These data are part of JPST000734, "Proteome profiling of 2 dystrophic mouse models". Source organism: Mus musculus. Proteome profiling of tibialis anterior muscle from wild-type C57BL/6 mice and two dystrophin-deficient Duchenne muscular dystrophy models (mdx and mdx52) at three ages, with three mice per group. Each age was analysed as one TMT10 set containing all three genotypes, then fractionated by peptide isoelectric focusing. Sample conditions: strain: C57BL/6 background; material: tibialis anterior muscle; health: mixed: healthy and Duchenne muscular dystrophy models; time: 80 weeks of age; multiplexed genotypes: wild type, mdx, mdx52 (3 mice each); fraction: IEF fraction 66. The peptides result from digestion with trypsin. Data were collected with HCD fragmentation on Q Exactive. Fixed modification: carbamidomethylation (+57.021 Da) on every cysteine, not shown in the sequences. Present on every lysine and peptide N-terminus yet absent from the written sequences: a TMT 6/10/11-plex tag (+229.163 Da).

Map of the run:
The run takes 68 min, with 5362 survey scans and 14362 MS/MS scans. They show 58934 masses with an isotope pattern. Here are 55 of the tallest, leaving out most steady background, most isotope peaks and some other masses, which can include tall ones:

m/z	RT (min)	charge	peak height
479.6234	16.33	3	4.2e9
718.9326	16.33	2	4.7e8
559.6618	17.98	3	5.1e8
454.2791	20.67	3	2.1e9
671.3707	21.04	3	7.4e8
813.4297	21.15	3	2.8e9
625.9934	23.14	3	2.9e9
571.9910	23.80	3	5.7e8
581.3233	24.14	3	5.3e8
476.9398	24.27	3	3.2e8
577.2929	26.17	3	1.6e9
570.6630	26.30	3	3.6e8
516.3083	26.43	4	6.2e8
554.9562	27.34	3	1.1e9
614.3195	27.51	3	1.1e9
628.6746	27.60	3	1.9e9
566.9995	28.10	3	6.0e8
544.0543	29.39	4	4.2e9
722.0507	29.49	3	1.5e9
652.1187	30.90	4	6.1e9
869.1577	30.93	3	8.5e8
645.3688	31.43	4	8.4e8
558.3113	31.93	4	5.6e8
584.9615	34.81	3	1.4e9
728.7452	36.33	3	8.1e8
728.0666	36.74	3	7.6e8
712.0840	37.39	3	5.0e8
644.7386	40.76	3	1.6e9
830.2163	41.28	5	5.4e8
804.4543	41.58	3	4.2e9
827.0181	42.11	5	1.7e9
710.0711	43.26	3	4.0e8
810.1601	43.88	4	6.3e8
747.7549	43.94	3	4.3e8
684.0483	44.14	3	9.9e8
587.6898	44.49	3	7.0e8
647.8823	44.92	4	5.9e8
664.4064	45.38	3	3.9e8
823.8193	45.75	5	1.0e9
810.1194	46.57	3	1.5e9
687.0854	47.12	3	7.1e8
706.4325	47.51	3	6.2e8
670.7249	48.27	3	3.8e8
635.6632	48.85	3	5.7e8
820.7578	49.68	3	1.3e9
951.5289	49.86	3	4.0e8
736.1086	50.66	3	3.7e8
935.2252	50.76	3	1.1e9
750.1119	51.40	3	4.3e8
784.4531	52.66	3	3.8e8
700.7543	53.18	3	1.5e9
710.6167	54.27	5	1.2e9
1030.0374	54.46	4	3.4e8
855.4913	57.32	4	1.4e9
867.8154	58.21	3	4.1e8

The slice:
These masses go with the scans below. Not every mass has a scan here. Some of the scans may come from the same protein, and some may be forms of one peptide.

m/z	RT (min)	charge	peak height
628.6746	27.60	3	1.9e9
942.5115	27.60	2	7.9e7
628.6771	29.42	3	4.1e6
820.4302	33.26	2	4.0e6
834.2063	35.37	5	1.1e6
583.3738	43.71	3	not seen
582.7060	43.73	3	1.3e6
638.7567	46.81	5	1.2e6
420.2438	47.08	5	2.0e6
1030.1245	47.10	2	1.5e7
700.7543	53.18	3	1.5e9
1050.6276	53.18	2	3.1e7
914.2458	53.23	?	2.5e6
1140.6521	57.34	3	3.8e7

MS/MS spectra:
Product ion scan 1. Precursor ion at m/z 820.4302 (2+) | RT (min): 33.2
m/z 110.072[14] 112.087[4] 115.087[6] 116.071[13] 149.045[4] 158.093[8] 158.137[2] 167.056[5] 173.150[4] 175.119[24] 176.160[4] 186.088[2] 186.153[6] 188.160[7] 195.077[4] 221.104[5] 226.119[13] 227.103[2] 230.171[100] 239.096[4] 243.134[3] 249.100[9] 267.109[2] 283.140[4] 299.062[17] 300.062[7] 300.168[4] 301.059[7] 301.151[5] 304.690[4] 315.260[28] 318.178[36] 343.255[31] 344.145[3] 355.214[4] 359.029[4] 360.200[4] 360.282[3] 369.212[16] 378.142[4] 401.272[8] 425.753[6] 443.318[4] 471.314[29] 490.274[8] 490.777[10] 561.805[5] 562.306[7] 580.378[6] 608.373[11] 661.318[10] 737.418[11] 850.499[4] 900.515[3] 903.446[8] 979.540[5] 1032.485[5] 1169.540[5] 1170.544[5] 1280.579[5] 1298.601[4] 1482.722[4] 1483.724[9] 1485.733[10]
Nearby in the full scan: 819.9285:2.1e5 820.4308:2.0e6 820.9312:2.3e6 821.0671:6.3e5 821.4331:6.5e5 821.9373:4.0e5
Ranked matches:
1. IQHELEE[Methyl]AEE[Methyl]R, probability 40%
2. LQHELEE[Methyl]AEE[Methyl]R, probability 40%
3. IQHELEEAE[Methyl]E[Methyl]R, probability 5%
Source protein: Myosin-4 (Myh4, Q5SX39) (or a close relative)
Annotation (top candidate): 175.119 -> y1 | 318.178 -> y2 | 661.318 -> y5 | 903.446 -> y7 | 1032.485 -> y8 | 1169.540 -> y9 | 343.255 -> b1 | 471.314 -> b2 | 608.373 -> b3 | 737.418 -> b4 | 850.499 -> b5 | 425.753 -> b5^2 | 979.540 -> b6 | 490.274 -> b6^2 | 561.805 -> b7^2 | 158.093 -> y1-NH3 | 300.168 -> y2-H2O | 301.151 -> y2-NH3 | 1280.579 -> y10-NH3 | 315.260 -> a1 | 443.318 -> a2 | 580.378 -> a3 | 243.134 -> int(EL) | 249.100 -> int(HE-H2O) | 267.109 -> int(HE) | 344.145 -> int(EE[Methyl]A) | 110.072 -> H immonium | 112.087 -> R-NH3 immonium | 230.171 -> whole tag | 1170.544 -> y9 iso1

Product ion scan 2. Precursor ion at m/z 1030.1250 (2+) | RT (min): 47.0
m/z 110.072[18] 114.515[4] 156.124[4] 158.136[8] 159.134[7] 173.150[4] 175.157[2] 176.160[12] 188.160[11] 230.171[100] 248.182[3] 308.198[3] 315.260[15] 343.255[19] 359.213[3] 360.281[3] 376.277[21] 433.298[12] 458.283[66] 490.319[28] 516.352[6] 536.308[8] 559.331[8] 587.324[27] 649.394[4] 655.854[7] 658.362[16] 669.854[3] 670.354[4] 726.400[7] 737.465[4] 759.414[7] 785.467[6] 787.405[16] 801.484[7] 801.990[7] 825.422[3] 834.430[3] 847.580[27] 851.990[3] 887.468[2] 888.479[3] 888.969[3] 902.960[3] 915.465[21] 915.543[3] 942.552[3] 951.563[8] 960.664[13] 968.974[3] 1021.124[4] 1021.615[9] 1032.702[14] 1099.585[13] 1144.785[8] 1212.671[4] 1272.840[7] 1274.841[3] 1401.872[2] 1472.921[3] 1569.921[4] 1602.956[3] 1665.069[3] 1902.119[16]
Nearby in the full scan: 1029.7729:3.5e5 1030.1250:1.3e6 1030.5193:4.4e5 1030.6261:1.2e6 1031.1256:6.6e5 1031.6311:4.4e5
Ranked matches:
1. LDEAEQLALKGGK, probability 50%
2. LDEAEQIALKGGK, probability 50%
Leucine and isoleucine cannot be told apart here.
Source protein: Myosin-4 (Myh4, Q5SX39) (or a close relative)
Annotation (top candidate): 376.277 -> y1 | 433.298 -> y2 | 490.319 -> y3 | 847.580 -> y4 | 960.664 -> y5 | 516.352 -> y6^2 | 1144.785 -> y7 | 1272.840 -> y8 | 1472.921 -> y10 | 801.484 -> y11^2 | 343.255 -> b1 | 458.283 -> b2 | 587.324 -> b3 | 658.362 -> b4 | 787.405 -> b5 | 915.465 -> b6 | 1099.585 -> b8 | 1212.671 -> b9 | 1569.921 -> b10 | 785.467 -> b10^2 | 315.260 -> a1 | 559.331 -> a3 | 759.414 -> a5 | 887.468 -> a6 | 1021.124 -> precursor-H2O^2 | 1021.615 -> precursor-NH3^2 | 230.171 -> whole tag | 801.990 -> y11^2 iso1

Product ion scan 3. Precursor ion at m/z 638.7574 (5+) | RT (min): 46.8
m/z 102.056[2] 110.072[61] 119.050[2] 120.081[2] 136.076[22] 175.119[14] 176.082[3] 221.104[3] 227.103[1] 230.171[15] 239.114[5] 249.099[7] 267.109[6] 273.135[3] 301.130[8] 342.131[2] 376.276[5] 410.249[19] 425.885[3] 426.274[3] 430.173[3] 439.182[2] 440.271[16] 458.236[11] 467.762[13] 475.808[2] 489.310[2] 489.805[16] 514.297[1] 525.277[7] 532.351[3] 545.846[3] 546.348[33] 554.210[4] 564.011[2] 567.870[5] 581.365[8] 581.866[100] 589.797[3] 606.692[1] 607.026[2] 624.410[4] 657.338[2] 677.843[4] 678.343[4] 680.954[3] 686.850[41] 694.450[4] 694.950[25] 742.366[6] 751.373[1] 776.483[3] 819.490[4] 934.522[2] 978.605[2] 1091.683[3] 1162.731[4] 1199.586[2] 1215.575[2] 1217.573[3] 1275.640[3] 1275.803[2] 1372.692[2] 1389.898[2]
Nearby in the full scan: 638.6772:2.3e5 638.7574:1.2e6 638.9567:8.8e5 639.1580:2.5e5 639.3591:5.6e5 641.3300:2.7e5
Ranked matches:
1. KYEVLALLYHEPPEDDKASQ[Deamidated]R, probability 95%
Source protein: Calsequestrin-1 (Casq1, O09165)
Annotation: 175.119 -> y1 | 819.490 -> y5 | 410.249 -> y5^2 | 934.522 -> y6 | 467.762 -> y6^2 | 525.277 -> y7^2 | 589.797 -> y8^2 | 1275.640 -> y9 | 425.885 -> y9^3 | 1372.692 -> y10 | 686.850 -> y10^2 | 458.236 -> y10^3 | 751.373 -> y11^2 | 440.271 -> b3^2 | 978.605 -> b4 | 489.805 -> b4^2 | 1091.683 -> b5 | 546.348 -> b5^2 | 1162.731 -> b6 | 581.866 -> b6^2 | 1275.803 -> b7 | 694.950 -> b8^2 | 776.483 -> b9^2 | 606.692 -> b11^3 | 677.843 -> y10-H2O^2 | 678.343 -> y10-NH3^2 | 742.366 -> y11-H2O^2 | 227.103 -> int(EP) | 239.114 -> int(HE-CO) | 249.099 -> int(HE-H2O) | 267.109 -> int(HE) | 273.135 -> int(YH-CO) | 301.130 -> int(YH) | 342.131 -> int(PED) | 430.173 -> int(YHE) | 439.182 -> int(PPED) | 554.210 -> int(PPEDD) | 102.056 -> E immonium | 110.072 -> H immonium | 136.076 -> Y immonium | 230.171 -> whole tag | 607.026 -> b11^3 iso1

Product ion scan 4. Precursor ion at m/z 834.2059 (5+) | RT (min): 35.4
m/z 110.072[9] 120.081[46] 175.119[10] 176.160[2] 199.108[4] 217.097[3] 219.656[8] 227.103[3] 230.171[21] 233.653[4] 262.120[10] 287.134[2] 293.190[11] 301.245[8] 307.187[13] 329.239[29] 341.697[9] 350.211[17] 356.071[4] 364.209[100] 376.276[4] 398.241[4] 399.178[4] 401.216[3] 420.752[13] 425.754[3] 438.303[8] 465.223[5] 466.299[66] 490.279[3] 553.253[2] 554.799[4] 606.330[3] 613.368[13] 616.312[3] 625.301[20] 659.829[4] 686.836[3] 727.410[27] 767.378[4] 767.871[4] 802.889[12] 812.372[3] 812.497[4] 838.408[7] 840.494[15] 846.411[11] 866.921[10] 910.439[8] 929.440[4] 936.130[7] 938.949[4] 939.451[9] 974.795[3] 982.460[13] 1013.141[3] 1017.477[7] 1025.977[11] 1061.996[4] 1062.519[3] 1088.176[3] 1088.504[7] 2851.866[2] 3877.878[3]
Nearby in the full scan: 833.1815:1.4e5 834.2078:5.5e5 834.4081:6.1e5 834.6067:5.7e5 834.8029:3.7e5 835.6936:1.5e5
Ranked matches:
1. VHFNLPEDDKDM[Oxidation]EASSGSGAANTSQTRPNSFPER via the M+1 peak, probability 85%
2. VHFNLP[Oxidation]EDDKDMEASSGSGAANTSQTRPNSFPER via the M+1 peak, probability 15%
Too few site-determining ions to place the modification firmly.
Source protein: Myopalladin (Mypn, Q5DTJ9)
Annotation (top candidate): 175.119 -> y1 | 401.216 -> y3 | 846.411 -> y7 | 616.312 -> y10^2 | 659.829 -> y11^2 | 767.378 -> y13^2 | 802.889 -> y14^2 | 838.408 -> y15^2 | 866.921 -> y16^2 | 910.439 -> y17^2 | 938.949 -> y18^2 | 982.460 -> y19^2 | 1025.977 -> y20^2 | 329.239 -> b1 | 466.299 -> b2 | 233.653 -> b2^2 | 613.368 -> b3 | 307.187 -> b3^2 | 727.410 -> b4 | 364.209 -> b4^2 | 840.494 -> b5 | 420.752 -> b5^2 | 287.134 -> y2-NH3 | 1017.477 -> y20-NH3^2 | 301.245 -> a1 | 438.303 -> a2 | 812.497 -> a5 | 199.108 -> int(PE-CO) | 227.103 -> int(PE) | 262.120 -> int(FN) | 399.178 -> int(HFN) | 929.440 -> int(PEDDKD) | 110.072 -> H immonium | 120.081 -> F immonium | 230.171 -> whole tag | 939.451 -> y18^2 iso1

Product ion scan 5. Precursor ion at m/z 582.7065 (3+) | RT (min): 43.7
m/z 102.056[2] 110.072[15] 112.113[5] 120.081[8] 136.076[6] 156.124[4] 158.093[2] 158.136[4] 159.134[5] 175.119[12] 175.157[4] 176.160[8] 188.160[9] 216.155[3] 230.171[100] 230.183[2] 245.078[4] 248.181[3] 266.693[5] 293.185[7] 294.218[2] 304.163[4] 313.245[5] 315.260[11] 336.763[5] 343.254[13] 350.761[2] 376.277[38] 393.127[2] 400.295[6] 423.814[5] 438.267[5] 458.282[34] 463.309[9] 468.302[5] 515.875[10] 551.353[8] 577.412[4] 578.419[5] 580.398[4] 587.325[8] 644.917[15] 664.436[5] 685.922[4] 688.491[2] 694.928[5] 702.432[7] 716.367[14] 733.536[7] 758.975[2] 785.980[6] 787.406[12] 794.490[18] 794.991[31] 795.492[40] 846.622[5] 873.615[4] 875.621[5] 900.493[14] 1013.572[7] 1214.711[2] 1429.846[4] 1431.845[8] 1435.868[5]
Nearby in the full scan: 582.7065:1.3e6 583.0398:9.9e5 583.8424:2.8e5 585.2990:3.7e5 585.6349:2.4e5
Ranked matches:
1. LDEEALLKK, probability 99%
Source protein: U4/U6.U5 tri-snRNP-associated protein 1 (Sart1, Q9Z315)
Annotation: 376.277 -> y1 | 733.536 -> y2 | 846.622 -> y3 | 423.814 -> y3^2 | 515.875 -> y5^2 | 580.398 -> y6^2 | 644.917 -> y7^2 | 702.432 -> y8^2 | 343.254 -> b1 | 458.282 -> b2 | 587.325 -> b3 | 716.367 -> b4 | 787.406 -> b5 | 900.493 -> b6 | 1013.572 -> b7 | 685.922 -> b8^2 | 315.260 -> a1 | 102.056 -> E immonium | 230.171 -> whole tag

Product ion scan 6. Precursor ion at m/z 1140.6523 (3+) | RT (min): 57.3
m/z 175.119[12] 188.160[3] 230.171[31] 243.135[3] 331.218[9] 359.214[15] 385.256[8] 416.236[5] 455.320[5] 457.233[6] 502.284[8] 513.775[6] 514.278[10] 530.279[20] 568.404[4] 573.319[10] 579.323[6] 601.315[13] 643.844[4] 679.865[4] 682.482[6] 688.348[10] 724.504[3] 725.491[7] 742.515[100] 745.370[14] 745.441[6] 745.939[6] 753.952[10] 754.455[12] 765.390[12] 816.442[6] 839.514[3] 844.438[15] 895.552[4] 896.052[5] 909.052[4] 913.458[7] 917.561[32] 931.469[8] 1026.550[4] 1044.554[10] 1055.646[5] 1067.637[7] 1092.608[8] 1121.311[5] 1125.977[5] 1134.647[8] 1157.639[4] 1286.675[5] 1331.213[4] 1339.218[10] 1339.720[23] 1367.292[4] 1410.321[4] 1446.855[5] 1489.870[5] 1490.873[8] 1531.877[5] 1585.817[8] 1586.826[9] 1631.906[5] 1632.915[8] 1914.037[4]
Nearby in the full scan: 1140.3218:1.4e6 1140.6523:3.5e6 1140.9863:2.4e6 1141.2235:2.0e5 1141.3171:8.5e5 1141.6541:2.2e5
Ranked matches:
1. EGNASGVSLLEALDTILPPTRPTDKPLR via the M+1 peak, probability 90%
Source protein: Elongation factor 1-alpha 2 (Eef1a2, P62631)
Annotation: 175.119 -> y1 | 385.256 -> y3 | 742.515 -> y4 | 1055.646 -> y7 | 753.952 -> y11^2 | 917.561 -> y14^2 | 359.214 -> b1 | 416.236 -> b2 | 530.279 -> b3 | 601.315 -> b4 | 688.348 -> b5 | 745.370 -> b6 | 844.438 -> b7 | 931.469 -> b8 | 1044.554 -> b9 | 1157.639 -> b10 | 1286.675 -> b11 | 1585.817 -> b14 | 1339.218 -> b24^2 | 724.504 -> y4-H2O | 725.491 -> y4-NH3 | 1489.870 -> y11-NH3 | 745.441 -> y11-NH3^2 | 909.052 -> y14-NH3^2 | 913.458 -> b8-H2O | 1026.550 -> b9-H2O | 1339.720 -> b12-H2O | 331.218 -> a1 | 502.284 -> a3 | 573.319 -> a4 | 816.442 -> a7 | 1134.647 -> precursor-NH3^3 | 243.135 -> int(LE) | 455.320 -> int(KP) | 568.404 -> int(KPL) | 230.171 -> whole tag | 745.939 -> y11-NH3^2 iso1 | 754.455 -> y11^2 iso1 | 1490.873 -> y11-NH3 iso1 | 1586.826 -> b14 iso1

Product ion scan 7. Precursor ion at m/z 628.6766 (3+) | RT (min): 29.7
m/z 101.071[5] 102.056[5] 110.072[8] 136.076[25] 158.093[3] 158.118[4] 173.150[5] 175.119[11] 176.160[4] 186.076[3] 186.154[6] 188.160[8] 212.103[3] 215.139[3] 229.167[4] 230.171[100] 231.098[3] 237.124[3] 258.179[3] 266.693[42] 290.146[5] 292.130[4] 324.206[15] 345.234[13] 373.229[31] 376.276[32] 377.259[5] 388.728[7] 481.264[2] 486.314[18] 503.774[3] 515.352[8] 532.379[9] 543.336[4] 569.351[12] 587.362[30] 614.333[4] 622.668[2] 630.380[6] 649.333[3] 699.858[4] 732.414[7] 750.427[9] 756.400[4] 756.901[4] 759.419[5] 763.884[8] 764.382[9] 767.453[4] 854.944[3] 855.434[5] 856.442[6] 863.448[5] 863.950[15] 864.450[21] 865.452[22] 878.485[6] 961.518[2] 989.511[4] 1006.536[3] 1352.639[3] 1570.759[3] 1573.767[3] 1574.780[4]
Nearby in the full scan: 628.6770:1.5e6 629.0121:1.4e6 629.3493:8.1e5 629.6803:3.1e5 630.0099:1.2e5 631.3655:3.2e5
Ranked matches:
1. E[Methyl]LTYQTEEDRK, probability 90%
Source protein: Myosin-4 (Myh4, Q5SX39) (or a close relative)
Annotation: 376.276 -> y1 | 532.379 -> y2 | 266.693 -> y2^2 | 324.206 -> y3^2 | 388.728 -> y4^2 | 1006.536 -> y6 | 503.774 -> y6^2 | 649.333 -> y8^2 | 699.858 -> y9^2 | 756.400 -> y10^2 | 373.229 -> b1 | 486.314 -> b2 | 587.362 -> b3 | 750.427 -> b4 | 878.485 -> b5 | 1352.639 -> b9 | 515.352 -> y2-NH3 | 258.179 -> y2-NH3^2 | 630.380 -> y3-NH3 | 759.419 -> y4-NH3 | 989.511 -> y6-NH3 | 569.351 -> b3-H2O | 732.414 -> b4-H2O | 961.518 -> b6-H2O | 345.234 -> a1 | 622.668 -> precursor-H2O^3 | 215.139 -> int(LT) | 231.098 -> int(TE) | 292.130 -> int(YQ) | 101.071 -> Q immonium | 102.056 -> E immonium | 136.076 -> Y immonium | 230.171 -> whole tag | 756.901 -> y10^2 iso1

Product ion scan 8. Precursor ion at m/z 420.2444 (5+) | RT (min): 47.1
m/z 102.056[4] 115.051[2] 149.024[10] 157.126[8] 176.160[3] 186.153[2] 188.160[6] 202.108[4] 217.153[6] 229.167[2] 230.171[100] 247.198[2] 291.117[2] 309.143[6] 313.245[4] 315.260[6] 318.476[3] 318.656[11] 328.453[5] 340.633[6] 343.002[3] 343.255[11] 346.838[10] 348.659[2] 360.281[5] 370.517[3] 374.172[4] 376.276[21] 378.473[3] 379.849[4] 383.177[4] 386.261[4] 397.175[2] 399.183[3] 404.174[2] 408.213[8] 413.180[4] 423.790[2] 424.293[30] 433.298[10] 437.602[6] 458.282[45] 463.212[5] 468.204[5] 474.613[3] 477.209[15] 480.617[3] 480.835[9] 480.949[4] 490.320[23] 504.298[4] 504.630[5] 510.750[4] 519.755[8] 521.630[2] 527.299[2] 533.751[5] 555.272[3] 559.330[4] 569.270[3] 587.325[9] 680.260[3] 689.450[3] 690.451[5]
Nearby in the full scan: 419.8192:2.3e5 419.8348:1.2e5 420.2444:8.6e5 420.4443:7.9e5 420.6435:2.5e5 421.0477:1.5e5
Ranked matches:
1. LDEAEQLALKGGK plus a calcium ion in place of two protons (+37.947 Da), site not determined, probability 45%
2. LDEAEQIALKGGK plus a calcium ion in place of two protons (+37.947 Da), site not determined, probability 45%
Leucine and isoleucine cannot be told apart here.
Source protein: Myosin-4 (Myh4, Q5SX39) (or a close relative)
Annotation (top candidate): 376.276 -> y1 | 433.298 -> y2 | 217.153 -> y2^2 | 490.320 -> y3 | 424.293 -> y4^2 | 480.835 -> y5^2 | 480.617 -> y9^3 | 504.298 -> y10^3 | 343.255 -> b1 | 458.282 -> b2 | 587.325 -> b3 | 315.260 -> a1 | 559.330 -> a3 | 102.056 -> E immonium | 230.171 -> whole tag | 480.949 -> y9^3 iso1 | 504.630 -> y10^3 iso1

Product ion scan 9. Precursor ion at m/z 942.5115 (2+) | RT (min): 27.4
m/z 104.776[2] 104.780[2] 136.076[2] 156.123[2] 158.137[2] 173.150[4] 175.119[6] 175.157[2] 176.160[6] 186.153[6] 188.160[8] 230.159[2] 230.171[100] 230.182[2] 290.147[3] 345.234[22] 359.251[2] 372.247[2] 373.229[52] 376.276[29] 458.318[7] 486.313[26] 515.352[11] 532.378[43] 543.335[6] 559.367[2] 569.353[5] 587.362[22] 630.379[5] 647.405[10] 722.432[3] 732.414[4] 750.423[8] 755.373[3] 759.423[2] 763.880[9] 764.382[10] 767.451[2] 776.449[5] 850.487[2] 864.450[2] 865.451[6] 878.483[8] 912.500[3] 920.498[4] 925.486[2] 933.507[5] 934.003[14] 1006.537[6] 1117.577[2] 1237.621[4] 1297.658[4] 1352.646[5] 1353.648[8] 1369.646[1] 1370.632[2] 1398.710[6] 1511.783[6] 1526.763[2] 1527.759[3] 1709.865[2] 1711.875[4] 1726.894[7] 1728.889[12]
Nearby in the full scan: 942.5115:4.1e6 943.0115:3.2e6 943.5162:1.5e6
Same neutral mass as scan 7, at another charge, but 2 min earlier. Recurring here: scan 7's b2, b3, b4, b5, b9, y1, y2 and y6.
Ranked matches:
1. E[Methyl]LTYQTEEDRK, probability 90%
Source protein: Myosin-4 (Myh4, Q5SX39) (or a close relative)
Annotation: 376.276 -> y1 | 532.378 -> y2 | 647.405 -> y3 | 776.449 -> y4 | 1006.537 -> y6 | 1297.658 -> y8 | 1398.710 -> y9 | 1511.783 -> y10 | 373.229 -> b1 | 486.313 -> b2 | 587.362 -> b3 | 750.423 -> b4 | 878.483 -> b5 | 1237.621 -> b8 | 1352.646 -> b9 | 359.251 -> y1-NH3 | 515.352 -> y2-NH3 | 630.379 -> y3-NH3 | 759.423 -> y4-NH3 | 1117.577 -> y7-NH3 | 569.353 -> b3-H2O | 732.414 -> b4-H2O | 345.234 -> a1 | 458.318 -> a2 | 559.367 -> a3 | 722.432 -> a4 | 850.487 -> a5 | 933.507 -> precursor-H2O^2 | 934.003 -> precursor-NH3^2 | 136.076 -> Y immonium | 230.171 -> whole tag

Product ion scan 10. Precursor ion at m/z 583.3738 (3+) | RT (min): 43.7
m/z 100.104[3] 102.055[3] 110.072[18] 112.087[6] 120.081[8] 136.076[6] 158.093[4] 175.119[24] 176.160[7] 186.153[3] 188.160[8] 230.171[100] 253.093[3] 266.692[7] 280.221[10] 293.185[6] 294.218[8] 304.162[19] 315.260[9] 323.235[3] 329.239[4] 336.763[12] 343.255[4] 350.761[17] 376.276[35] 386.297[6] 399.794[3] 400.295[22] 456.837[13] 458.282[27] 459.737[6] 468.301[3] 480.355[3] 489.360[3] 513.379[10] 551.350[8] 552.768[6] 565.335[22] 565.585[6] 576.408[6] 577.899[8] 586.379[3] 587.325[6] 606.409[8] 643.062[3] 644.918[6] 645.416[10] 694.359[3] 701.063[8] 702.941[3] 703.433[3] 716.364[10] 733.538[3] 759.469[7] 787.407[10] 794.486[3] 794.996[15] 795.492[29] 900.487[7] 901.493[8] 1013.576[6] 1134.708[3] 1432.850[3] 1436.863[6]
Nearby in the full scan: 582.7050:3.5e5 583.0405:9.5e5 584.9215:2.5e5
Ranked matches:
1. LDEEALLKK via the M+2 peak, probability 99%
Source protein: U4/U6.U5 tri-snRNP-associated protein 1 (Sart1, Q9Z315)
Annotation: 376.276 -> y1 | 733.538 -> y2 | 480.355 -> y4^2 | 644.918 -> y7^2 | 343.255 -> b1 | 458.282 -> b2 | 587.325 -> b3 | 716.364 -> b4 | 787.407 -> b5 | 900.487 -> b6 | 1013.576 -> b7 | 315.260 -> a1 | 102.055 -> E immonium | 230.171 -> whole tag | 645.416 -> y7^2 iso1 | 901.493 -> b6 iso1

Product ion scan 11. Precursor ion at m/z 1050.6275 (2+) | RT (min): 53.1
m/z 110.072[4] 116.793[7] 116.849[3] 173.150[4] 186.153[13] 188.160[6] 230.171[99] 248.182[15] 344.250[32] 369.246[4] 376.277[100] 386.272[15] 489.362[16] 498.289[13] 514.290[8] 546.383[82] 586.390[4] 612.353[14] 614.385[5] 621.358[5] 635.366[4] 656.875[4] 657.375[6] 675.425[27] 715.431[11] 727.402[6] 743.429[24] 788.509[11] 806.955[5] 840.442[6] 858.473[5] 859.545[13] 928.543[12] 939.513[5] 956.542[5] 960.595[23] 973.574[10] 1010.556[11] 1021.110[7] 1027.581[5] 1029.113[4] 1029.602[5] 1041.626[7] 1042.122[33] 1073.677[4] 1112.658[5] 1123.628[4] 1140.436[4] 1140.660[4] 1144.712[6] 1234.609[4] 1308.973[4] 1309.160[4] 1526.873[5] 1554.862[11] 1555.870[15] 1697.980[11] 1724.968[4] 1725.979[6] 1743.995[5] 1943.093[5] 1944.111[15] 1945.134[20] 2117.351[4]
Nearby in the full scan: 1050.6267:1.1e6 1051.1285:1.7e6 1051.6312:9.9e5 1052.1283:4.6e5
Ranked matches:
1. REVENVAITALEGLK, probability 99%
Source protein: Creatine kinase S-type, mitochondrial (Ckmt2, Q6P8J7)
Annotation: 376.277 -> y1 | 489.362 -> y2 | 546.383 -> y3 | 675.425 -> y4 | 788.509 -> y5 | 859.545 -> y6 | 960.595 -> y7 | 1073.677 -> y8 | 1144.712 -> y9 | 386.272 -> b1 | 614.385 -> b3 | 743.429 -> b4 | 956.542 -> b6 | 1027.581 -> b7 | 514.290 -> b7^2 | 1140.660 -> b8 | 621.358 -> b9^2 | 656.875 -> b10^2 | 1554.862 -> b12 | 1724.968 -> b14 | 498.289 -> b2-NH3 | 840.442 -> b5-NH3 | 939.513 -> b6-NH3 | 1010.556 -> b7-NH3 | 1123.628 -> b8-NH3 | 612.353 -> b9-H2O^2 | 586.390 -> a3 | 715.431 -> a4 | 928.543 -> a6 | 1112.658 -> a8 | 1526.873 -> a12 | 1041.626 -> precursor-H2O^2 | 1042.122 -> precursor-NH3^2 | 230.171 -> whole tag | 657.375 -> b10^2 iso1 | 1555.870 -> b12 iso1 | 1725.979 -> b14 iso1

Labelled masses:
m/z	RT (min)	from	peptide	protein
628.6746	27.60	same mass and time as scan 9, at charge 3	E[Methyl]LTYQTEEDRK	Myh4 (or a close relative)
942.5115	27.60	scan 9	E[Methyl]LTYQTEEDRK	Myh4 (or a close relative)
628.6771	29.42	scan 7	E[Methyl]LTYQTEEDRK	Myh4 (or a close relative)
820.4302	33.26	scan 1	IQHELEE[Methyl]AEE[Methyl]R (site uncertain)	Myh4 (or a close relative)
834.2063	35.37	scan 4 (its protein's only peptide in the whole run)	VHFNLPEDDKDM[Oxidation]EASSGSGAANTSQTRPNSFPER via the M+1 peak (site uncertain)	Mypn (rests on one peptide)
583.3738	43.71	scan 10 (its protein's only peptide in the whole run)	LDEEALLKK via the M+2 peak	Sart1 (rests on one peptide)
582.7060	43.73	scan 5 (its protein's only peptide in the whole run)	LDEEALLKK	Sart1 (rests on one peptide)
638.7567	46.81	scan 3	KYEVLALLYHEPPEDDKASQ[Deamidated]R	Casq1
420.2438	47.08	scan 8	LDEAEQLALKGGK plus a calcium ion in place of two protons (+37.947 Da), site not determined (I or L uncertain)	Myh4 (or a close relative)
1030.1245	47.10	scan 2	LDEAEQLALKGGK (I or L uncertain)	Myh4 (or a close relative)
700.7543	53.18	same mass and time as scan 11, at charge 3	REVENVAITALEGLK	Ckmt2
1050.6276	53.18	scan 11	REVENVAITALEGLK	Ckmt2
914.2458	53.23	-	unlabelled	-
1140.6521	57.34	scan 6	EGNASGVSLLEALDTILPPTRPTDKPLR via the M+1 peak	Eef1a2

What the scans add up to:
- Scans 1, 2, 7, 8 and 9: 3 peptides of Myosin-4 (Myh4, Q5SX39). These scans cover residues 1801-1813, 1853-1863 and 1903-1913 of its 1939 residues. Each could also come from a close relative.